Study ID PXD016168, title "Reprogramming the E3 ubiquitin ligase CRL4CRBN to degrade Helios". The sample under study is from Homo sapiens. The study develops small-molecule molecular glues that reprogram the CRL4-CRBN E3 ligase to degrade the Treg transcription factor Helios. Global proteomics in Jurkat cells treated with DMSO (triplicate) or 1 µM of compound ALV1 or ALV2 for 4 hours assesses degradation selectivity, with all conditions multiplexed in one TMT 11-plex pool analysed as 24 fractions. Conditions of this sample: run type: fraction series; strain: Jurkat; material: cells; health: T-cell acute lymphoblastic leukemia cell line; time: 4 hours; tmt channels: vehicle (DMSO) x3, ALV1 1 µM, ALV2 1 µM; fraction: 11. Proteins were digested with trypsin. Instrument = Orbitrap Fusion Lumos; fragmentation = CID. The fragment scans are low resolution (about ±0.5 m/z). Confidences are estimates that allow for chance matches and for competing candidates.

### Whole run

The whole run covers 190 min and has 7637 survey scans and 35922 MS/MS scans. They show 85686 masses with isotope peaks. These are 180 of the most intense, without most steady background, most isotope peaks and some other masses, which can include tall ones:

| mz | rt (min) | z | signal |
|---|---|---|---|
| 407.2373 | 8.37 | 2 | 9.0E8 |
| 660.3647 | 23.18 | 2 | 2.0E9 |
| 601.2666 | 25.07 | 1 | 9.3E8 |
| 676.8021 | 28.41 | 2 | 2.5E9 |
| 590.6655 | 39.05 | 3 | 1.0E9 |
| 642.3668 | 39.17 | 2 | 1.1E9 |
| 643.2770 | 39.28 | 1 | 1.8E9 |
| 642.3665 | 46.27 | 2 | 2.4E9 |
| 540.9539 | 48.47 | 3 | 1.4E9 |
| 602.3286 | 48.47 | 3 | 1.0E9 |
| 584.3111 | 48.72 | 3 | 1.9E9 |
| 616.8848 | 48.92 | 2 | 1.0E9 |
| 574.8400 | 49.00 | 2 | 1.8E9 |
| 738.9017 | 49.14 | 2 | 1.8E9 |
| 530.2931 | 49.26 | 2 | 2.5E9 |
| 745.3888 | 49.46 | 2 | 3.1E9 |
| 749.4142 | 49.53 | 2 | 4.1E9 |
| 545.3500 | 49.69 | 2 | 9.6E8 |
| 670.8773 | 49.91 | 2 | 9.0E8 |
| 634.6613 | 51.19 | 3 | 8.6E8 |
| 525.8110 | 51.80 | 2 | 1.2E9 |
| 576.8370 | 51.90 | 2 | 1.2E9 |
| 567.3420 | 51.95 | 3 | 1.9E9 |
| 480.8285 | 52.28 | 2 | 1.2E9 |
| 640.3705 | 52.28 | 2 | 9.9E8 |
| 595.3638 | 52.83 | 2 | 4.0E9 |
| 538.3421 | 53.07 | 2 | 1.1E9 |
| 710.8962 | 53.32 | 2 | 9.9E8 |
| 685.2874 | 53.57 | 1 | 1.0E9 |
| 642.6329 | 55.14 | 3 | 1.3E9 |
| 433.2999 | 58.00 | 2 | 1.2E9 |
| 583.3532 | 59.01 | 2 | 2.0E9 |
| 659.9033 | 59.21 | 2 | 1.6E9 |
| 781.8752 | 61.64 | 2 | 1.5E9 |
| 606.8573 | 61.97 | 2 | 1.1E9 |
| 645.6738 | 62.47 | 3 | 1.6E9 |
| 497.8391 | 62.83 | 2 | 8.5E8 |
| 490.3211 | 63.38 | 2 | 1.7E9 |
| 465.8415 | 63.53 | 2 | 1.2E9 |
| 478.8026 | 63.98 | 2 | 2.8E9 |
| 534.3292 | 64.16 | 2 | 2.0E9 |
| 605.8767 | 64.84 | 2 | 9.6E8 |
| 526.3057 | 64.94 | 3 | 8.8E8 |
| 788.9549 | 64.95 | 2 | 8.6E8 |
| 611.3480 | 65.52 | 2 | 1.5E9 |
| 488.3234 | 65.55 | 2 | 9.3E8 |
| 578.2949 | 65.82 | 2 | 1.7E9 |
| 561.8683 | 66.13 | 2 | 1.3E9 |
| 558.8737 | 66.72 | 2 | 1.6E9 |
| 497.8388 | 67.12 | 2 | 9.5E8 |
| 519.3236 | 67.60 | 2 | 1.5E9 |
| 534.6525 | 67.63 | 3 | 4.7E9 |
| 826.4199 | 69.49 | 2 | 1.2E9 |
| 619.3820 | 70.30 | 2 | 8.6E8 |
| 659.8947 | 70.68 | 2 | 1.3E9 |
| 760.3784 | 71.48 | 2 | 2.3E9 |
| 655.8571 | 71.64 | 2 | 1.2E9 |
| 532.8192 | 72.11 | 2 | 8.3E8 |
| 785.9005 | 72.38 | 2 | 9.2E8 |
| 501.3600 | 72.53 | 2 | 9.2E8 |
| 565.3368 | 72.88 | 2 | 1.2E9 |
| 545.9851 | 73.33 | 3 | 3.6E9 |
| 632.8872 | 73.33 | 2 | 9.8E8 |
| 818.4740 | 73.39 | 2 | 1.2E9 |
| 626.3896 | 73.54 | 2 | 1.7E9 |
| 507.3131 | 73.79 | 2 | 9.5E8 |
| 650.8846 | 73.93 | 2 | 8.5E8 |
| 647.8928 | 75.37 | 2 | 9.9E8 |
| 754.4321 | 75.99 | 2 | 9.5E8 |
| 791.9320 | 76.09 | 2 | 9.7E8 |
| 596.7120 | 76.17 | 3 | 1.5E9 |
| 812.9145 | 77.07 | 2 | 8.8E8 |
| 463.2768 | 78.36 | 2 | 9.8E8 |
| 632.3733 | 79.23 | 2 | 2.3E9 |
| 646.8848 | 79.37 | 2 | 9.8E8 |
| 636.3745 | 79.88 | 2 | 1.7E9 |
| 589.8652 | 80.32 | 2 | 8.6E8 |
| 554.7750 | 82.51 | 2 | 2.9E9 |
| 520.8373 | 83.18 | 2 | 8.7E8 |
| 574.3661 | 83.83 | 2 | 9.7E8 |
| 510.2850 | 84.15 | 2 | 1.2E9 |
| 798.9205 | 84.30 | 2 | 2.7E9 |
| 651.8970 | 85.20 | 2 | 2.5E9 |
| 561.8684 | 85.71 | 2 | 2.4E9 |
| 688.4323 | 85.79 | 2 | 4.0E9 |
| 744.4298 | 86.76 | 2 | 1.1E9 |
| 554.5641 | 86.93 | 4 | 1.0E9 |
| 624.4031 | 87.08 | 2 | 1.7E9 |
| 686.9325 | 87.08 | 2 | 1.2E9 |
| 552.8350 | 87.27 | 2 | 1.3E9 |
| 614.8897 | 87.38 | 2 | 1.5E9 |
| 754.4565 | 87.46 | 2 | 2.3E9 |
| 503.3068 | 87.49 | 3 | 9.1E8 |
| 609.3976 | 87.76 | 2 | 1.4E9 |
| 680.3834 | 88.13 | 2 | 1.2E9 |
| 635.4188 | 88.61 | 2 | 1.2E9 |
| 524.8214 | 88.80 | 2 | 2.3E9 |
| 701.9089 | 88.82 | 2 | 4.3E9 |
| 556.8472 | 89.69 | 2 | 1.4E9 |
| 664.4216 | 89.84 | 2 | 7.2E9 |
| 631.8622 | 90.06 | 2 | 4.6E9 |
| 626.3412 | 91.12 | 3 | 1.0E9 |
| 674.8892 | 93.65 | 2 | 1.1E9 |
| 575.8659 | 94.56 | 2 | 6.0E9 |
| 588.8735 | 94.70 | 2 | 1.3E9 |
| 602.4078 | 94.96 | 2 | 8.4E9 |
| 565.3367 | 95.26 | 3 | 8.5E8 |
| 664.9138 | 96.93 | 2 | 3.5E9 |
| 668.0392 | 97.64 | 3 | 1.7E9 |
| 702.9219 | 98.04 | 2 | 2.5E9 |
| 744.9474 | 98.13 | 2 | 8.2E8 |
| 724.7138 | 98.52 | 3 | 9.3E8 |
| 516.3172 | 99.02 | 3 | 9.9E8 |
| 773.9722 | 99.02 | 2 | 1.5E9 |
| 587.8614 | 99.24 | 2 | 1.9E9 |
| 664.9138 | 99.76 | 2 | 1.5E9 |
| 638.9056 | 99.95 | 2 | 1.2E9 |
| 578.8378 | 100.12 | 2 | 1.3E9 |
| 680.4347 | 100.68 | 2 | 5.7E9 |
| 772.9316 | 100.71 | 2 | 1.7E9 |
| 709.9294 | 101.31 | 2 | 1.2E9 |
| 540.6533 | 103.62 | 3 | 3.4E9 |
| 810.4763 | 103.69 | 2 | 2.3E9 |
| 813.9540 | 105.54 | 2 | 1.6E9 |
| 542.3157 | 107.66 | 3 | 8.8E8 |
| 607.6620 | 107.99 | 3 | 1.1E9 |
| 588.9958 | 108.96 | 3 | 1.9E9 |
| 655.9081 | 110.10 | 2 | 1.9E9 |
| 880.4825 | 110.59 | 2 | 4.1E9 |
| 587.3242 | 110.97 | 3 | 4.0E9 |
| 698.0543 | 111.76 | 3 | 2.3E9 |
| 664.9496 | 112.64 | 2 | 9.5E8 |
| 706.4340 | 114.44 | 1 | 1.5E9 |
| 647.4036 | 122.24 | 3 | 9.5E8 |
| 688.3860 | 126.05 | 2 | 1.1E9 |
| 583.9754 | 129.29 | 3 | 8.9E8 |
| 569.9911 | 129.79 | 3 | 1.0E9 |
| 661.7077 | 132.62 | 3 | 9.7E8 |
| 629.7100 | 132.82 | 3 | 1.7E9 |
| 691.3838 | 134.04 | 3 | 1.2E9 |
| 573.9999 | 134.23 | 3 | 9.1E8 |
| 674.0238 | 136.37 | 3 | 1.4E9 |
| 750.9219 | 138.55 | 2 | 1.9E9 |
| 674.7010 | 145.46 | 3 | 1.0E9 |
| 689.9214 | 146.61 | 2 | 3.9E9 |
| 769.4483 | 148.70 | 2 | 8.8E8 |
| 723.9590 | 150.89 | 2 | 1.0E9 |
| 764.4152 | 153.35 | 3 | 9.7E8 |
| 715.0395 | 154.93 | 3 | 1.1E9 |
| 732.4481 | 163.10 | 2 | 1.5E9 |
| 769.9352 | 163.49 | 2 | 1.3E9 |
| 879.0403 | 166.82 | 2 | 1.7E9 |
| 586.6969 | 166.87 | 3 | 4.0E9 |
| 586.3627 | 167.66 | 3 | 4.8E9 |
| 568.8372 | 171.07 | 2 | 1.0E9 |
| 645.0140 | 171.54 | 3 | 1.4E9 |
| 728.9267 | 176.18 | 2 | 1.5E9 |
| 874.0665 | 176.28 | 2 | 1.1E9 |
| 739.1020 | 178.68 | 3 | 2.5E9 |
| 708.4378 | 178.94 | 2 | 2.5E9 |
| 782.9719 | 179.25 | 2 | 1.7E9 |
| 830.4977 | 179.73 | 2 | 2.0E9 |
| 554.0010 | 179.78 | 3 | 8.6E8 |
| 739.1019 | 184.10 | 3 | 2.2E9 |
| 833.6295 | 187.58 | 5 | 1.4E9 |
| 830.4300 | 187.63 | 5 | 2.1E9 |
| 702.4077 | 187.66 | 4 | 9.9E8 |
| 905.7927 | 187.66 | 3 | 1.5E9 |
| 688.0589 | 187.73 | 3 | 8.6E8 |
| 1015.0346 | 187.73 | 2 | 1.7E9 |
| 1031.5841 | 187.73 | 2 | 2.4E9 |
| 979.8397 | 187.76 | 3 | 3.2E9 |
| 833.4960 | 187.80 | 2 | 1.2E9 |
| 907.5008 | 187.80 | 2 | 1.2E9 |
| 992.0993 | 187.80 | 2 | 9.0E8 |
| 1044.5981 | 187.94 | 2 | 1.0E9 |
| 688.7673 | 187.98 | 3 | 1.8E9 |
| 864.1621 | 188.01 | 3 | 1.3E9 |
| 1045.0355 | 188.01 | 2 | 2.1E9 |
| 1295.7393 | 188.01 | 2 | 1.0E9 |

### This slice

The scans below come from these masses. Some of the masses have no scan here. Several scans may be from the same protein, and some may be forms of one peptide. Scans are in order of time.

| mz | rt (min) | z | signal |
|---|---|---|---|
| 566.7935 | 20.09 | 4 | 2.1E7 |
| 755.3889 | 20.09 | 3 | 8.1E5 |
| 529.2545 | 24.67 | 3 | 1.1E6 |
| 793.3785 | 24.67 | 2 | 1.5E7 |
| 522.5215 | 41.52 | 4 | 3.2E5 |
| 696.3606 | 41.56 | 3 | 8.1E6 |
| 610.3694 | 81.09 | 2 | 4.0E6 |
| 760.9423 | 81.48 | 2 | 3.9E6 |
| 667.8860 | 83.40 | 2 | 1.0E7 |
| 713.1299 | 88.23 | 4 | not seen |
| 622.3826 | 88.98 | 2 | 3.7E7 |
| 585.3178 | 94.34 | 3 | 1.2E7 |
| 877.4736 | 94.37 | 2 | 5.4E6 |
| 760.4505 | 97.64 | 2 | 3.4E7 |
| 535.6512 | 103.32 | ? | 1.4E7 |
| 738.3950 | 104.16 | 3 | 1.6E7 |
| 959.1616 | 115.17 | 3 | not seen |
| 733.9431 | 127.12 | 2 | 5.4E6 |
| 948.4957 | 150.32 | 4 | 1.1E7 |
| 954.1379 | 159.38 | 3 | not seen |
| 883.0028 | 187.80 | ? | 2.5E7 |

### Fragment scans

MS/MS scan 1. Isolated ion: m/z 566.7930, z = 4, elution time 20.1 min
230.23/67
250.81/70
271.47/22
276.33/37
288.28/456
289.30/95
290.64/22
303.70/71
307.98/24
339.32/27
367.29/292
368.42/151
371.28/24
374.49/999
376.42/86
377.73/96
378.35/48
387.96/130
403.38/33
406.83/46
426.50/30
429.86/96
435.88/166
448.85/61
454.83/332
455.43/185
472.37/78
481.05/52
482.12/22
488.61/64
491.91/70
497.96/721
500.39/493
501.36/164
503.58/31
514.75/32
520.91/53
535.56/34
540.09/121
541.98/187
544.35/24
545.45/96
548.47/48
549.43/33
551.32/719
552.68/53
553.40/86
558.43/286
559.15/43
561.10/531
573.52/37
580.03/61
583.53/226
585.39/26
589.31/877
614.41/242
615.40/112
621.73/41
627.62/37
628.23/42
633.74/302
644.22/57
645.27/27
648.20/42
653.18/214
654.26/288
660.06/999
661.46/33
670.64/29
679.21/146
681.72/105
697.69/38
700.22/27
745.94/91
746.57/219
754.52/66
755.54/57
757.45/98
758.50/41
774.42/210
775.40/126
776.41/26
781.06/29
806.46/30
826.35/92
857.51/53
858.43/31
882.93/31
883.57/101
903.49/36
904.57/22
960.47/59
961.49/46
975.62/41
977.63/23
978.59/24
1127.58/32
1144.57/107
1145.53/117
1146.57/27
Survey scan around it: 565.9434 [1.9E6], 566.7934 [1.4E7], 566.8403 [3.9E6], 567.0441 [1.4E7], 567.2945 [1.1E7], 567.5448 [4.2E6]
Leading candidate: [+229.1629]-HPSK[+229.1629]PDPSGEC[+57.0215]NPDLR (99%)
Assignments: 288.28 y2; 339.32 a1; 367.29 b1; 387.96 y6++; 403.38 y3; 435.88 b8+++; 454.83 b4++ or b9+++; 497.96 b10+++; 500.39 y4; 501.36 y4 iso1; 551.32 b3 or b11+++; 561.10 b6++; 589.31 b12+++; 614.41 y5; 615.40 y5 iso1; 633.74 y15+++; 653.18 b8++; 660.06 b14+++; 679.21 y12++; 681.72 b9++; 745.94 b10++; 757.45 y6-NH3; 758.50 y6-NH3 iso1; 774.42 y6; 775.40 y6 iso1; 826.35 b11++; 857.51 y13++; 903.49 y7; 904.57 y7 iso1; 960.47 y8; 961.49 y8 iso1; 1144.57 y10

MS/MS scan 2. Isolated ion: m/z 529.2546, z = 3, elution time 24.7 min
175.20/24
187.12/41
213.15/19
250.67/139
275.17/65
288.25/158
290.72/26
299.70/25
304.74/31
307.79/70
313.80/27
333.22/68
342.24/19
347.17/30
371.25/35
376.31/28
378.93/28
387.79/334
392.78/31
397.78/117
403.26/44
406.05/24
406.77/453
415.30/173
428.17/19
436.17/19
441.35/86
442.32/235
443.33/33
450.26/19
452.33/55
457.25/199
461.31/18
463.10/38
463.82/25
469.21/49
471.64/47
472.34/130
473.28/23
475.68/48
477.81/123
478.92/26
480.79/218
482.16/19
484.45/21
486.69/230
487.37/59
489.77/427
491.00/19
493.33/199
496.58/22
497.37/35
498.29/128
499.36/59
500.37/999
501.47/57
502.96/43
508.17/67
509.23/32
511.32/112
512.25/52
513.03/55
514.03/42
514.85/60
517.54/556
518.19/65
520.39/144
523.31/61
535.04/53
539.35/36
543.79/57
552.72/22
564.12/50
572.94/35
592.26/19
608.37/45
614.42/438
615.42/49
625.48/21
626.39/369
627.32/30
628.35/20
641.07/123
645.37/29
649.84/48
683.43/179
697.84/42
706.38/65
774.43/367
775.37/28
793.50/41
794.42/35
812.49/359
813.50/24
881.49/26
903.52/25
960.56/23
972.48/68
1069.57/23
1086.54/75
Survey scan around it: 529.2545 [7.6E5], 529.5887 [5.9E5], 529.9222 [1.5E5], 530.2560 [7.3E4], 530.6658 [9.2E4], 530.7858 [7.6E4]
Against scan 1, the neutral mass is about 678.40 Da lighter. The peaks in common include that scan's y2, y3, y4, y5, y6, y6++, y7 and y8. Shifted by that mass, divided by the ion's charge: that scan's b10++ to 406.77 (b6++ here), b11++ to 486.69 (b7++ here).
Leading candidate: [+229.1629]-PDPSGEC[+57.0215]NPDLR (99%)
Assignments: 175.20 y1; 250.67 y4++; 288.25 y2; 387.79 y6++; 397.78 b6-H2O++; 403.26 y3; 406.77 b6++; 442.32 b2; 443.33 b2 iso1; 452.33 y7++; 477.81 b7-H2O++; 480.79 y8++; 486.69 b7++; 500.37 y4; 501.47 y4 iso1; 511.32 a3; 539.35 b3; 572.94 y10++; 608.37 b4-H2O; 614.42 y5; 615.42 y5 iso1; 626.39 b4; 627.32 b4 iso1; 641.07 b10-H2O++; 683.43 b5; 774.43 y6; 775.37 y6 iso1; 812.49 b6; 813.50 b6 iso1; 903.52 y7; 960.56 y8; 972.48 b7; 1086.54 b8

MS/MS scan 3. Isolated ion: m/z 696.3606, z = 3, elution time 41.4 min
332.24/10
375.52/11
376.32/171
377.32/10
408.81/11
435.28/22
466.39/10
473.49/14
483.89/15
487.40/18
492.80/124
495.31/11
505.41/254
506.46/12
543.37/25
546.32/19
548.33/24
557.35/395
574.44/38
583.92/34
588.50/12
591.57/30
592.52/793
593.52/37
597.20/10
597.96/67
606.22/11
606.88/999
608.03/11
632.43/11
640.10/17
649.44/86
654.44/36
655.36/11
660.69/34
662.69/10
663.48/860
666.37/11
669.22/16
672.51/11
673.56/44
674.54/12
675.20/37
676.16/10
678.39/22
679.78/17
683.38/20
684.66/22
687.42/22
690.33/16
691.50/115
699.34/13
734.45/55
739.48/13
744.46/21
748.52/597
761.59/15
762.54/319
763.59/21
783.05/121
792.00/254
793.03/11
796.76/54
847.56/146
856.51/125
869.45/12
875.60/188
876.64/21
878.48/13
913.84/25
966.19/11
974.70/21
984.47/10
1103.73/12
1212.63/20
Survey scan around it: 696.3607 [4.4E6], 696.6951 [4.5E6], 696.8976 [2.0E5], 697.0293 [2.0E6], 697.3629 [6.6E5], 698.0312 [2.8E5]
Leading candidate: [+229.1629]-NSDHGEDEVIAVSEK[+229.1629] (99%)
Assignments: 376.32 y1; 377.32 y1 iso1; 435.28 b6++; 492.80 b7++; 505.41 y2; 506.46 y2 iso1; 543.37 y8-H2O++; 548.33 b8-H2O++; 557.35 b8++; 574.44 y3-H2O; 592.52 y3; 593.52 y3 iso1; 597.96 b9-H2O++; 606.88 b9++; 654.44 b10-H2O++; 663.48 b10++; 673.56 y4-H2O; 674.54 y4-H2O iso1; 691.50 y4; 744.46 y5-H2O; 748.52 b12++; 762.54 y5; 763.59 y5 iso1; 783.05 b13-H2O++; 792.00 b13++; 847.56 b14-H2O++; 856.51 b14++; 875.60 y6; 876.64 y6 iso1; 974.70 y7; 1212.63 b9

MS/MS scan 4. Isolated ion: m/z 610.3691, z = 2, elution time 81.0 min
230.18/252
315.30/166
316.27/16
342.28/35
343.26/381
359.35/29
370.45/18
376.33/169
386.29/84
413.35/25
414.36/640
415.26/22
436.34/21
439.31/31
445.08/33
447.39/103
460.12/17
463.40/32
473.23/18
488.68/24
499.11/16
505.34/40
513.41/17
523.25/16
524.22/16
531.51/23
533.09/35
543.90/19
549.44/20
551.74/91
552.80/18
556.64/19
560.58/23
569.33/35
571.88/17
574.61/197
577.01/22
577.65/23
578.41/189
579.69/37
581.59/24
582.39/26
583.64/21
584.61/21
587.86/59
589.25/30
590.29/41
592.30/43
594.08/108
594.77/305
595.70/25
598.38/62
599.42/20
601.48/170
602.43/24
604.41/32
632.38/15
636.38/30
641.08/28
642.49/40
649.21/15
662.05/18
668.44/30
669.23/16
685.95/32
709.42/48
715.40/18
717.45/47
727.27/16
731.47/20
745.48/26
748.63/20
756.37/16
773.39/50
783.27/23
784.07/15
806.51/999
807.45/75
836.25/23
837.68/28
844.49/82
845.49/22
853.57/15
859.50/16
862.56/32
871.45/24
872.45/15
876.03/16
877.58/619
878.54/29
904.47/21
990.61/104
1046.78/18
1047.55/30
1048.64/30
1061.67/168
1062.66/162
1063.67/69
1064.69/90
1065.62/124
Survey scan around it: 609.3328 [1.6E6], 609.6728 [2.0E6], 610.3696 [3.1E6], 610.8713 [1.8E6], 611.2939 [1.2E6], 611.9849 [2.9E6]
Leading candidate: [+229.1629]-IAPMMAK[+229.1629] (99%)
Assignments: 315.30 a1; 343.26 b1; 359.35 y1-NH3; 376.33 y1; 386.29 a2; 414.36 b2; 415.26 b2 iso1; 439.31 y6++; 447.39 y2; 578.41 y3; 601.48 precursor-H2O++; 642.49 b4; 709.42 y4; 745.48 a5; 773.39 b5; 806.51 y5; 807.45 y5 iso1; 844.49 b6; 845.49 b6 iso1; 877.58 y6; 878.54 y6 iso1

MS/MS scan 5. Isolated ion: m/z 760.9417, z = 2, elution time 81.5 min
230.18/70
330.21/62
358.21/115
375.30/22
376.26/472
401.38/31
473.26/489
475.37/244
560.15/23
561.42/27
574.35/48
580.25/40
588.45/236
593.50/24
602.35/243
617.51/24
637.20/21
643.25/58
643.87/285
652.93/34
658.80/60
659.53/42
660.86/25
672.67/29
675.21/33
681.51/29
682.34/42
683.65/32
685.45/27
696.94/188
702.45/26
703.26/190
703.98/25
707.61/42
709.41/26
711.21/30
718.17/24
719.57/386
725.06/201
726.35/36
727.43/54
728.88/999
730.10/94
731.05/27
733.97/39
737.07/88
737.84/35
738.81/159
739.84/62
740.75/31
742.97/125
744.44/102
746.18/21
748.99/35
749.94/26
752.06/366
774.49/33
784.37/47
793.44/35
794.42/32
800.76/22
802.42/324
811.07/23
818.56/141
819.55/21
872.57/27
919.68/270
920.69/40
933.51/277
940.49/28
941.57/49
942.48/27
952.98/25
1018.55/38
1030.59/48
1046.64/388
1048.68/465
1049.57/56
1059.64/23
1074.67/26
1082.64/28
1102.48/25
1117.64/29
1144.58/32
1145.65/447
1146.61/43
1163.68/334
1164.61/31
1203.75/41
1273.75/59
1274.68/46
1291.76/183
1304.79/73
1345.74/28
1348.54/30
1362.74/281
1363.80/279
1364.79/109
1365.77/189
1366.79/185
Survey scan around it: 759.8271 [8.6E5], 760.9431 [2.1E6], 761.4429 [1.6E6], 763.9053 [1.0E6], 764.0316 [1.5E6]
Leading candidate: [+229.1629]-QDETVMLVK[+229.1629] (99%)
Assignments: 330.21 a1; 358.21 b1; 376.26 y1; 473.26 b2; 475.37 y2; 574.35 a3; 588.45 y3; 602.35 b3; 685.45 b4-H2O; 702.45 y4-NH3; 703.26 b4; 719.57 y4; 752.06 precursor-H2O++; 774.49 a5; 784.37 b5-H2O; 802.42 b5; 818.56 y5; 819.55 y5 iso1; 919.68 y6; 920.69 y6 iso1; 933.51 b6; 1018.55 a7; 1030.59 y7-H2O; 1046.64 b7; 1048.68 y7; 1049.57 y7 iso1; 1117.64 a8; 1145.65 b8; 1163.68 y8; 1164.61 y8 iso1

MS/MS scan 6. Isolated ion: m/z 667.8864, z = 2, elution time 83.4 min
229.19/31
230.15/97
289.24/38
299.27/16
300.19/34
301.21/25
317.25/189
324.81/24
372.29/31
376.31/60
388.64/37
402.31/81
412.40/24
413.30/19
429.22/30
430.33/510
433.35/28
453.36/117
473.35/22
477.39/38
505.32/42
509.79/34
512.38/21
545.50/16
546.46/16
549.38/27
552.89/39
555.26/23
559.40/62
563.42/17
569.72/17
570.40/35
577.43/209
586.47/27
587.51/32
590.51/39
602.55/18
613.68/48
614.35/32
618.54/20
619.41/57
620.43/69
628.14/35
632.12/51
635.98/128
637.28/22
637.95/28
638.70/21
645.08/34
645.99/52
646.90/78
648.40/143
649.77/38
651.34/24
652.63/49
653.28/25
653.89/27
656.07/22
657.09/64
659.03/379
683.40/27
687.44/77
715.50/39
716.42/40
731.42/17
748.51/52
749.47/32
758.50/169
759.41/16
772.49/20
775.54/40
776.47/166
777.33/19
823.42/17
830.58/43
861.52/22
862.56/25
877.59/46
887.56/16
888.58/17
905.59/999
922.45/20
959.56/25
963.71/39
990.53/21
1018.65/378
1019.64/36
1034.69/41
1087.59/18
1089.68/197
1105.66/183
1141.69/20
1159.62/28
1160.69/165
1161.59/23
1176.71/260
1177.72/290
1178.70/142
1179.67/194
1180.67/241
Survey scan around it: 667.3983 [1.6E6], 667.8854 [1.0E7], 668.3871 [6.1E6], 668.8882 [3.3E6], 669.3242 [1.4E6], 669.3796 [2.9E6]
Leading candidate: [+229.1629]-SIFAQEIAAR (99%)
Assignments: 229.19 y2-NH3; 289.24 a1; 299.27 y3-H2O; 300.19 y3-NH3; 317.25 y3 or b1; 402.31 a2; 430.33 y4 or b2; 453.36 y8++; 549.38 a3; 577.43 b3; 620.43 a4; 648.40 b4; 659.03 precursor-H2O++; 687.44 y6; 748.51 a5; 758.50 y7; 776.47 b5; 777.33 b5 iso1; 877.59 a6; 905.59 y8; 1018.65 y9; 1019.64 y9 iso1; 1089.68 b8; 1160.69 b9; 1161.59 b9 iso1

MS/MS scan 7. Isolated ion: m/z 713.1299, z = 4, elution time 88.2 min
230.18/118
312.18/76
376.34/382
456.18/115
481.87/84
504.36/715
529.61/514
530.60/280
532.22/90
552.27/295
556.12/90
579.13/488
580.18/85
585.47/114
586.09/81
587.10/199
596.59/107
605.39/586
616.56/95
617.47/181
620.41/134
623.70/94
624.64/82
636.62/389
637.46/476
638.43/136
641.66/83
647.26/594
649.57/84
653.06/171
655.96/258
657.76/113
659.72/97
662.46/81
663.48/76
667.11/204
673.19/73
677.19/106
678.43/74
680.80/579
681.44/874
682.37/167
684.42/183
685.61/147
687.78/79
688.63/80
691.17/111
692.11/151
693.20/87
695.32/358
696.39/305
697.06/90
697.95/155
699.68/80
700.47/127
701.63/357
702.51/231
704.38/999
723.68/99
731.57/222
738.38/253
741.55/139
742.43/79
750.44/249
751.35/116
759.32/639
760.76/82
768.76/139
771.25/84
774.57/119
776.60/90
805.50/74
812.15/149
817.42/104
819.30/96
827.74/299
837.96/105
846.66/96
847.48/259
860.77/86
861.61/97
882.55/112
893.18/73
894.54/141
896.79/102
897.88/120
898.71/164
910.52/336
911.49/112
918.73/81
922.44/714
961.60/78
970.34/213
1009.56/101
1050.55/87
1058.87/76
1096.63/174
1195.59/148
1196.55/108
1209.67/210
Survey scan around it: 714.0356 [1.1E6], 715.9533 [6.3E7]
Leading candidate: none found

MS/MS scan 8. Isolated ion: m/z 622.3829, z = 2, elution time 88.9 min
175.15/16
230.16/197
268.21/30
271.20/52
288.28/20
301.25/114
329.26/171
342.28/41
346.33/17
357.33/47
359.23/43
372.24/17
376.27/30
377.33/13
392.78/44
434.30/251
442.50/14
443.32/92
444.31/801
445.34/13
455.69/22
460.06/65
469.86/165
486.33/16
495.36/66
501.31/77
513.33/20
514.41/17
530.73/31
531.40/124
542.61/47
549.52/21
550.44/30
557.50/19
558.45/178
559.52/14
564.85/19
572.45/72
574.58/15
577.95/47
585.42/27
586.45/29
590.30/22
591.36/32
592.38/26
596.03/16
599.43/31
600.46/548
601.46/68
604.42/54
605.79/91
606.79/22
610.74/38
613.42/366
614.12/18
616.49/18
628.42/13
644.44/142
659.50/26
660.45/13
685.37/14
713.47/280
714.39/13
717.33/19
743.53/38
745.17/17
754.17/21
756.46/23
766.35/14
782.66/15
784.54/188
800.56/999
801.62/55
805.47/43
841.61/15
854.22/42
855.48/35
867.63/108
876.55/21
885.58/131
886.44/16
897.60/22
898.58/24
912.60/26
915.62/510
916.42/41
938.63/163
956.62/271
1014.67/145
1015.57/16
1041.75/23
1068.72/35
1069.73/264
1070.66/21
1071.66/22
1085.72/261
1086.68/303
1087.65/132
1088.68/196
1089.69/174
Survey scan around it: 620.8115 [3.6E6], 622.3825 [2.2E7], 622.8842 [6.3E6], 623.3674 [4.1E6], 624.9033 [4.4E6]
Leading candidate: [+229.1629]-VDGVIATAIR (99%)
Assignments: 175.15 y1; 271.20 y2-NH3; 288.28 y2; 301.25 a1; 329.26 b1; 342.28 y3-NH3; 359.23 y3; 443.32 y4-NH3; 444.31 b2; 445.34 b2 iso1; 501.31 b3; 513.33 y5-H2O; 531.40 y5; 572.45 a4; 600.46 b4; 601.46 b4 iso1; 613.42 precursor-H2O++; 644.44 y6; 713.47 b5; 714.39 b5 iso1; 743.53 y7; 784.54 b6; 800.56 y8; 801.62 y8 iso1; 867.63 b7-H2O; 885.58 b7; 886.44 b7 iso1; 897.60 y9-H2O; 898.58 y9-NH3; 915.62 y9; 916.42 y9 iso1; 938.63 b8-H2O; 956.62 b8; 1041.75 a9; 1069.73 b9; 1070.66 b9 iso1

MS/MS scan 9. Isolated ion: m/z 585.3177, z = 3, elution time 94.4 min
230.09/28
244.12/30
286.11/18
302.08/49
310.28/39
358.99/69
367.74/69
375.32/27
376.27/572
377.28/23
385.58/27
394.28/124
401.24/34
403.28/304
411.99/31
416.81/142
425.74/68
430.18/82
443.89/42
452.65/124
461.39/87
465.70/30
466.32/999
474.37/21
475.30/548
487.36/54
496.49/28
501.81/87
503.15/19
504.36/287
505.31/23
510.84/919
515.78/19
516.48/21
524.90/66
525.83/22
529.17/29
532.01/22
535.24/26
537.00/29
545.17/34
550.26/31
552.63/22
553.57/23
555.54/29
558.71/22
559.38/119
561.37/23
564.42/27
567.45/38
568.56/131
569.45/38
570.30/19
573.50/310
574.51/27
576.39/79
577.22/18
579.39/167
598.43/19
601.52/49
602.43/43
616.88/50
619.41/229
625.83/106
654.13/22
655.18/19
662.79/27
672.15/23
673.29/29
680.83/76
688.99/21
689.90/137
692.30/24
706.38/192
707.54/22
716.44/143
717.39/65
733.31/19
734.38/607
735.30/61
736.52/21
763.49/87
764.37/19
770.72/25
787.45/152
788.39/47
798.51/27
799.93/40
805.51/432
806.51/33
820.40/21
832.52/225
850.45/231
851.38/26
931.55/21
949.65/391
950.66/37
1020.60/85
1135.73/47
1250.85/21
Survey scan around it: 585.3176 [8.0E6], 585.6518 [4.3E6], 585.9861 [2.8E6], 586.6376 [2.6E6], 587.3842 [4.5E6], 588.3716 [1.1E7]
Leading candidate: [+229.1629]-ESLFGSVADDQK[+229.1629] (99%)
Assignments: 376.27 y1; 377.28 y1 iso1; 403.28 y5++; 416.81 b6-H2O++; 425.74 b6++; 452.65 y6++; 466.32 b7-H2O++; 475.30 b7++; 496.49 y7++; 501.81 b8-H2O++; 504.36 y2; 505.31 y2 iso1; 510.84 b8++; 524.90 y8++; 559.38 b3; 568.56 b9++; 579.39 precursor-H2O+++; 619.41 y3; 625.83 b10++; 706.38 b4; 707.54 b4 iso1; 716.44 y4-H2O; 734.38 y4; 735.30 y4 iso1; 763.49 b5; 764.37 b5 iso1; 787.45 y5-H2O; 805.51 y5; 806.51 y5 iso1; 832.52 b6-H2O; 850.45 b6; 851.38 b6 iso1; 931.55 b7-H2O; 949.65 b7; 950.66 b7 iso1; 1020.60 b8; 1135.73 b9

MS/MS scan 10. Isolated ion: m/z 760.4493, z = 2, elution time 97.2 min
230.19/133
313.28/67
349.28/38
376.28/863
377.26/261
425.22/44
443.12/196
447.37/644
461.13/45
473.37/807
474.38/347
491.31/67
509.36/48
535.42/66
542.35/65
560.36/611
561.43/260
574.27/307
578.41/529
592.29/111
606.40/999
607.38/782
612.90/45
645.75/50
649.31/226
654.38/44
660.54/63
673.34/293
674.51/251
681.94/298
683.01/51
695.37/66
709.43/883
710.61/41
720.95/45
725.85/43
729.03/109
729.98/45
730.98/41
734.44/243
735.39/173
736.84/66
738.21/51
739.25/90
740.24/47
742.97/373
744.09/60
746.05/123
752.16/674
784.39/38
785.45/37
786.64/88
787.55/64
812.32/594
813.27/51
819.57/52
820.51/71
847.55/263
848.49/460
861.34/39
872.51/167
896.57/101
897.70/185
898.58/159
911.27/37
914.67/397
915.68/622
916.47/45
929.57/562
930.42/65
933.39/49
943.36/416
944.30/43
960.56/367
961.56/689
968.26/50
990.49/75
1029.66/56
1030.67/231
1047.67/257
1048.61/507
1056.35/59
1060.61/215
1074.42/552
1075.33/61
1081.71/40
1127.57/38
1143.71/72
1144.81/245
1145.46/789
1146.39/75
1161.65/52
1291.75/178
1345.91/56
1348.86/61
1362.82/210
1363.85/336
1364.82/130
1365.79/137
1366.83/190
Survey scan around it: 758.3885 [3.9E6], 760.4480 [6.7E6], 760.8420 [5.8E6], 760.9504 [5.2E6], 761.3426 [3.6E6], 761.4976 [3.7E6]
Leading candidate: [+229.1629]-FNDQLISPK[+229.1629] (99%)
Assignments: 349.28 a1; 376.28 y1; 377.26 b1; 473.37 y2; 474.38 y2 iso1; 491.31 b2; 542.35 y3-H2O; 560.36 y3; 561.43 y3 iso1; 578.41 a3; 606.40 b3; 673.34 y4; 734.44 b4; 786.64 y5; 819.57 a5; 847.55 b5; 896.57 y6-H2O; 914.67 y6; 960.56 b6; 1030.67 b7-NH3; 1047.67 b7; 1127.57 b8-NH3; 1143.71 y8

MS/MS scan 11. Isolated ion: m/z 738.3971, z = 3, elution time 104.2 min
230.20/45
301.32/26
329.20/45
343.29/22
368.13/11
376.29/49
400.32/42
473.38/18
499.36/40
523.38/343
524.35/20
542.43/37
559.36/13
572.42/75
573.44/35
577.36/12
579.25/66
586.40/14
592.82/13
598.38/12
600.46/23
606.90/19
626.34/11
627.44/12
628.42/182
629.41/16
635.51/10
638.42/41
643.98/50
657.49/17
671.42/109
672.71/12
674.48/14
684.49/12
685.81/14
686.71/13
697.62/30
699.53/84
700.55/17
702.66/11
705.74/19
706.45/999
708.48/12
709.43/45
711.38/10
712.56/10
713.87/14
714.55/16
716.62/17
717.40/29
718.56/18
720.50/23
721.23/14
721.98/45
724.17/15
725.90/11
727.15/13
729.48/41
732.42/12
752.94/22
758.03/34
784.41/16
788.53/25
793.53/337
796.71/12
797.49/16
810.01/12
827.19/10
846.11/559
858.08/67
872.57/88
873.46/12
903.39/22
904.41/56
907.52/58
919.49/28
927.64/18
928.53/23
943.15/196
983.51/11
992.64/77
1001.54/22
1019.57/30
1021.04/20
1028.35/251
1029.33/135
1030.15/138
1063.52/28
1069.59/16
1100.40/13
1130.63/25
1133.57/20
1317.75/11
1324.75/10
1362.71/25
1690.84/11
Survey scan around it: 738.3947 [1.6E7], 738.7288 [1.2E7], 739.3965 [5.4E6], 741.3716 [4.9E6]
Leading candidate: [+229.1629]-VAVEAPMREEYADFK[+229.1629] (99%)
Assignments: 301.32 a1; 329.20 b1; 376.29 y1; 400.32 b2; 499.36 b3; 523.38 y2; 524.35 y2 iso1; 542.43 b8++; 600.46 a4; 628.42 b4; 629.41 b4 iso1; 638.42 y3; 643.98 y8++; 671.42 b10++ or a5; 699.53 b5; 700.55 b5 iso1; 752.94 b11++; 758.03 y10++; 788.53 b12++; 793.53 y11++; 846.11 b13++; 858.08 y12++; 872.57 y5; 873.46 y5 iso1; 907.52 y13++; 919.49 b14++; 943.15 y14++; 1001.54 y6; 1130.63 y7; 1690.84 b13

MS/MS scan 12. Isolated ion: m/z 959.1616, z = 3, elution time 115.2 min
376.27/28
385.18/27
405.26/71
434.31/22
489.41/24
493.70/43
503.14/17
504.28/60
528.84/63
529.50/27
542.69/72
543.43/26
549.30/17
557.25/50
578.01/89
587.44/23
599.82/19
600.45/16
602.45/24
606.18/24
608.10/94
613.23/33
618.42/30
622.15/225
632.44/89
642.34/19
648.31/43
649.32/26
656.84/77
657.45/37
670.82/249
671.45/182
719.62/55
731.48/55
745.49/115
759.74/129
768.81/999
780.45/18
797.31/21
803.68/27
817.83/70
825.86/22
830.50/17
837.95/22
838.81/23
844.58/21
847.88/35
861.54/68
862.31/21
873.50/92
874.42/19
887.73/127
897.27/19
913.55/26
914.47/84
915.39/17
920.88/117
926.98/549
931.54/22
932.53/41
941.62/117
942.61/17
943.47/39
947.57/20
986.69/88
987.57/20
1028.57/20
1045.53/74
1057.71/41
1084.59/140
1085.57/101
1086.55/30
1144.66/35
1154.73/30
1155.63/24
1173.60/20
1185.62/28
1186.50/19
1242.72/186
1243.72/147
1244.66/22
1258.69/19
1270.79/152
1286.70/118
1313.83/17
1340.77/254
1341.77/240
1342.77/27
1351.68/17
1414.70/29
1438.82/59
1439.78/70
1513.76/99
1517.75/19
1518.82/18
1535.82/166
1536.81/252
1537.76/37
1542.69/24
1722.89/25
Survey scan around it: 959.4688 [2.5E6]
Leading candidate: [+229.1629]-K[+229.1629]IS[+79.9663]SEAWPPVGTPPSSESEPVR (70%) or [+229.1629]-K[+229.1629]ISS[+79.9663]EAWPPVGTPPSSESEPVR (25%)
The doubt is over which residue is modified.
Assignments, assuming the first: 434.31 b3++; 528.84 b6-H3PO4++; 578.01 b6++; 622.15 y12++ or b7-H3PO4++; 670.82 b7++ or b8-H3PO4++; 671.45 y13++; 768.81 y15++ or b10-H3PO4++; 797.31 b11-H3PO4++; 861.54 y16++; 873.50 y8-NH3; 874.42 y8-NH3 iso1; 887.73 b12-H2O++; 926.98 precursor-H3PO4+++; 1084.59 y10; 1085.57 y10 iso1; 1154.73 b6; 1155.63 b6 iso1; 1185.62 y11; 1186.50 y11 iso1; 1242.72 y12 or b7-H3PO4; 1340.77 b7; 1438.82 y14; 1535.82 y15

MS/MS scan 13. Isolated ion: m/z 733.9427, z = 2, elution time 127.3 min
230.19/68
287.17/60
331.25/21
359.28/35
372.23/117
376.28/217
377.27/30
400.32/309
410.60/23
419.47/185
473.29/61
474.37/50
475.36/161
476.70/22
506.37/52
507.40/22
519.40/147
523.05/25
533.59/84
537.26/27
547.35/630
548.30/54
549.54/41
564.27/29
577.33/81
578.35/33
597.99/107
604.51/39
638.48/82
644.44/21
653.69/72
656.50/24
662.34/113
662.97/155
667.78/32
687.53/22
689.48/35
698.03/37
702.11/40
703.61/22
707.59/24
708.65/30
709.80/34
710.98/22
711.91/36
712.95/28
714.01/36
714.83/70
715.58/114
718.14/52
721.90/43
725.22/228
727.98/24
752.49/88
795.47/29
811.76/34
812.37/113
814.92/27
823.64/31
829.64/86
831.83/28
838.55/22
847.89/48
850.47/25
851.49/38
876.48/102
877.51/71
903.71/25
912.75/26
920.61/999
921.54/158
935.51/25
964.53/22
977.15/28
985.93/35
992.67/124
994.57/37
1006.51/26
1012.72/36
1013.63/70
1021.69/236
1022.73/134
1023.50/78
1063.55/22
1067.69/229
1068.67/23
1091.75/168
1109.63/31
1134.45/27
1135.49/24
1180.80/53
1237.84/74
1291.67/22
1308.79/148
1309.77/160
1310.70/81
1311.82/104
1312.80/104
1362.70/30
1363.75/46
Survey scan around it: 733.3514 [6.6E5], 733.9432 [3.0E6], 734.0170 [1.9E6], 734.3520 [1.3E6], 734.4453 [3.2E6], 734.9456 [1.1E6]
Leading candidate: [+229.1629]-GLFPANYVK[+229.1629] (90%) or [+229.1629]-GIFPANYVK[+229.1629] (5%)
The I/L forms fit the peaks equally well.
Assignments, assuming the first: 287.17 b1; 359.28 y1-NH3; 372.23 a2; 376.28 y1; 377.27 y1 iso1; 400.32 b2; 475.36 y2; 519.40 a3; 547.35 b3; 548.30 b3 iso1; 638.48 y3; 644.44 b4; 687.53 a5; 715.58 b5; 725.22 precursor-H2O++; 752.49 y4; 823.64 y5; 829.64 b6; 920.61 y6; 921.54 y6 iso1; 992.67 b7; 1067.69 y7; 1068.67 y7 iso1; 1091.75 b8; 1180.80 y8

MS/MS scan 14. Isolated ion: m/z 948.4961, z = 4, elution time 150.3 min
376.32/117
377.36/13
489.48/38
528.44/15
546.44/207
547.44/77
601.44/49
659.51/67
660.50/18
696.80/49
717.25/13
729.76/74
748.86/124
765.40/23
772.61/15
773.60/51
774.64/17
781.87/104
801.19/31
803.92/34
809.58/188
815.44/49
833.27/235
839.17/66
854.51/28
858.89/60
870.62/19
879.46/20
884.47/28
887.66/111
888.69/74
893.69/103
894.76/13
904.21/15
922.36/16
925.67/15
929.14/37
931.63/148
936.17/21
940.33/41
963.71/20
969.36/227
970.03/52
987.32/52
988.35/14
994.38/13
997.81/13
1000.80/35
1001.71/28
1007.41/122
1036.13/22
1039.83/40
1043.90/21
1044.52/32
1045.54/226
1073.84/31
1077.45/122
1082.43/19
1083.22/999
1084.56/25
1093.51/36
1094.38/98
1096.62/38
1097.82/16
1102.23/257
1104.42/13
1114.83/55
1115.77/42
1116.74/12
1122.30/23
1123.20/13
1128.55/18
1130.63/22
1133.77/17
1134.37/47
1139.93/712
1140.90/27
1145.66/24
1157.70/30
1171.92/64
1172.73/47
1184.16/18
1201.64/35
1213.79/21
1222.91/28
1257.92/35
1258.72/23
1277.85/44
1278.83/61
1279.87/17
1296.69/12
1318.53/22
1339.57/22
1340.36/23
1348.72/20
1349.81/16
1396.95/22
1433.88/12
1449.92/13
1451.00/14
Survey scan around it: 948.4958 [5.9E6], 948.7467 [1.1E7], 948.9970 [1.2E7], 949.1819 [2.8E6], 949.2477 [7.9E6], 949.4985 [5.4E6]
Leading candidate: [+229.1629]-YGYNAGEATHHAVDSAVNVGVTAYNINNIGIK[+229.1629] (99%)
Assignments: 376.32 y1; 377.36 y1 iso1; 489.48 y2; 546.44 y3; 547.44 y3 iso1; 659.51 y4; 660.50 y4 iso1; 748.86 b20+++; 773.60 y5; 774.64 y5 iso1; 781.87 b21+++; 887.66 y6; 888.69 y6 iso1; 1000.80 y7; 1001.71 y7 iso1; 1122.30 b20++; 1145.66 y20++; 1277.85 y9

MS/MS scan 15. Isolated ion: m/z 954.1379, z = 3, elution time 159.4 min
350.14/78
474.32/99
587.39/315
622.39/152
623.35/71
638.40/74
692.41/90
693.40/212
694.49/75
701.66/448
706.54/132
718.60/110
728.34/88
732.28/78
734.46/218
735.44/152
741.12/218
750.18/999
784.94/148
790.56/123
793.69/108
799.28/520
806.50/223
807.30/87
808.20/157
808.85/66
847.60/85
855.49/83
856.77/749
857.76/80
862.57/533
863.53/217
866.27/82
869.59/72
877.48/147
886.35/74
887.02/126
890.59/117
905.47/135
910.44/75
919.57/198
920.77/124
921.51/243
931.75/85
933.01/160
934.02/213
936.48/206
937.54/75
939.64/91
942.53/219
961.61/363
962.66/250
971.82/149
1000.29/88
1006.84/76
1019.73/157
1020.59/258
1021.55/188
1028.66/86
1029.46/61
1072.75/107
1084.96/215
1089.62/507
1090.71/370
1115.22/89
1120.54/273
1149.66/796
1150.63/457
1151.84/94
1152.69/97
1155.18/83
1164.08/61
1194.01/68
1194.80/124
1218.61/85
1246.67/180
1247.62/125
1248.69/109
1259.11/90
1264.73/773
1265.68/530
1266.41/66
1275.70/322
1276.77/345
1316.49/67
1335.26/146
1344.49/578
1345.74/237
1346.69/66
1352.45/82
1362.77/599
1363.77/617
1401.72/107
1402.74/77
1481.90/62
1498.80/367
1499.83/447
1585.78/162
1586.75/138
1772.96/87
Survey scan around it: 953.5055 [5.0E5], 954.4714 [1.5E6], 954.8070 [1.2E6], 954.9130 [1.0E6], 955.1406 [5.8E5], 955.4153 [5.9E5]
Leading candidate: [+229.1629]-DEIFQVQWSPHN[+0.9840]ETILASSGTDR (98%)
Assignments: 474.32 b2; 587.39 b3; 622.39 y6; 623.35 y6 iso1; 638.40 b8++; 692.41 y13-H2O++; 693.40 y7; 694.49 y7 iso1; 701.66 y13++; 734.46 b4; 741.12 y14-H2O++; 750.18 y14++; 793.69 y15++; 799.28 b11++; 806.50 y8; 847.60 b12-H2O++; 856.77 b12++; 862.57 b5; 863.53 b5 iso1; 877.48 y16-H2O++; 886.35 y16++; 919.57 y9; 920.77 y9 iso1; 961.61 b6; 962.66 b6 iso1; 971.82 b14++; 1000.29 y18++; 1020.59 y10; 1021.55 y10 iso1; 1084.96 b16++; 1089.62 b7; 1090.71 b7 iso1; 1149.66 y11; 1150.63 y11 iso1; 1164.08 b18++; 1194.01 y21++; 1246.67 y12-H2O; 1247.62 y12-H2O iso1; 1259.11 y22++; 1264.73 y12; 1265.68 y12 iso1; 1275.70 b8; 1362.77 b9; 1363.77 b9 iso1; 1401.72 y13; 1402.74 y13 iso1; 1498.80 y14; 1585.78 y15; 1586.75 y15 iso1

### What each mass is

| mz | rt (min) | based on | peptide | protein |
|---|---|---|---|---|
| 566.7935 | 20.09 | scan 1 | [+229.1629]-HPSK[+229.1629]PDPSGEC[+57.0215]NPDLR | RBBP4 |
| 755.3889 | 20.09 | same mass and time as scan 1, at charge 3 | [+229.1629]-HPSK[+229.1629]PDPSGEC[+57.0215]NPDLR | RBBP4 |
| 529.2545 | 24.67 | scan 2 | [+229.1629]-PDPSGEC[+57.0215]NPDLR | RBBP4 (or a close relative) |
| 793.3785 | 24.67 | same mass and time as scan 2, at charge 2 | [+229.1629]-PDPSGEC[+57.0215]NPDLR | RBBP4 (or a close relative) |
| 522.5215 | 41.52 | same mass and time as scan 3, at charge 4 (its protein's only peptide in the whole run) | [+229.1629]-NSDHGEDEVIAVSEK[+229.1629] | ARID5B (rests on one peptide) |
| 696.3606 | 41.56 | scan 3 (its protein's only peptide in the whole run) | [+229.1629]-NSDHGEDEVIAVSEK[+229.1629] | ARID5B (rests on one peptide) |
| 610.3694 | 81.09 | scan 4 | [+229.1629]-IAPMMAK[+229.1629] | ELOA |
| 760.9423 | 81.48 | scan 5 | [+229.1629]-QDETVMLVK[+229.1629] | RTN4 |
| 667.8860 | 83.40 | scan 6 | [+229.1629]-SIFAQEIAAR | RPAP1 |
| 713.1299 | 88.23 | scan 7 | not assigned | - |
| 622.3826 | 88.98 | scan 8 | [+229.1629]-VDGVIATAIR | RPAP1 |
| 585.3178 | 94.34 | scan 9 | [+229.1629]-ESLFGSVADDQK[+229.1629] | RBBP4 (or a close relative) |
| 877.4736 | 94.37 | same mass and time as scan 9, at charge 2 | [+229.1629]-ESLFGSVADDQK[+229.1629] | RBBP4 (or a close relative) |
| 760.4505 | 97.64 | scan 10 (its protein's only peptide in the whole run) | [+229.1629]-FNDQLISPK[+229.1629] | GMEB1 (rests on one peptide) |
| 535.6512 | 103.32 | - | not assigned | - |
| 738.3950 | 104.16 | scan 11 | [+229.1629]-VAVEAPMREEYADFK[+229.1629] | RTN4 |
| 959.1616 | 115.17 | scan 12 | [+229.1629]-K[+229.1629]IS[+79.9663]SEAWPPVGTPPSSESEPVR (site uncertain) | HCLS1 |
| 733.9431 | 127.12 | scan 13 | [+229.1629]-GLFPANYVK[+229.1629] | HCLS1 (or a close relative) |
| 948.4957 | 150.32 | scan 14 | [+229.1629]-YGYNAGEATHHAVDSAVNVGVTAYNINNIGIK[+229.1629] | SPART |
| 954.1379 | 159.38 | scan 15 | [+229.1629]-DEIFQVQWSPHN[+0.9840]ETILASSGTDR | RBBP4 |
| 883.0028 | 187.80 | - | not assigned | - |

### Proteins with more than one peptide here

- Scans 1, 2, 9 and 15: 4 peptides of Histone-binding protein RBBP4 (RBBP4, Q09028). These scans cover residues 157-172, 240-251 and 318-340 of its 425 residues. 2 of the peptides could also come from a close relative.
- Scans 5 and 11: 2 peptides of Reticulon-4 (RTN4, Q9NQC3). These scans cover residues 374-388 and 760-768 of its 1192 residues.
- Scans 6 and 8: 2 peptides of RNA polymerase II-associated protein 1 (RPAP1, Q9BWH6). These scans cover residues 150-159 and 455-464 of its 1393 residues.
- Scans 12 and 13: 2 peptides of Hematopoietic lineage cell-specific protein (HCLS1, P14317). These scans cover residues 297-318 and 475-483 of its 486 residues. 1 of the peptides could also come from a close relative.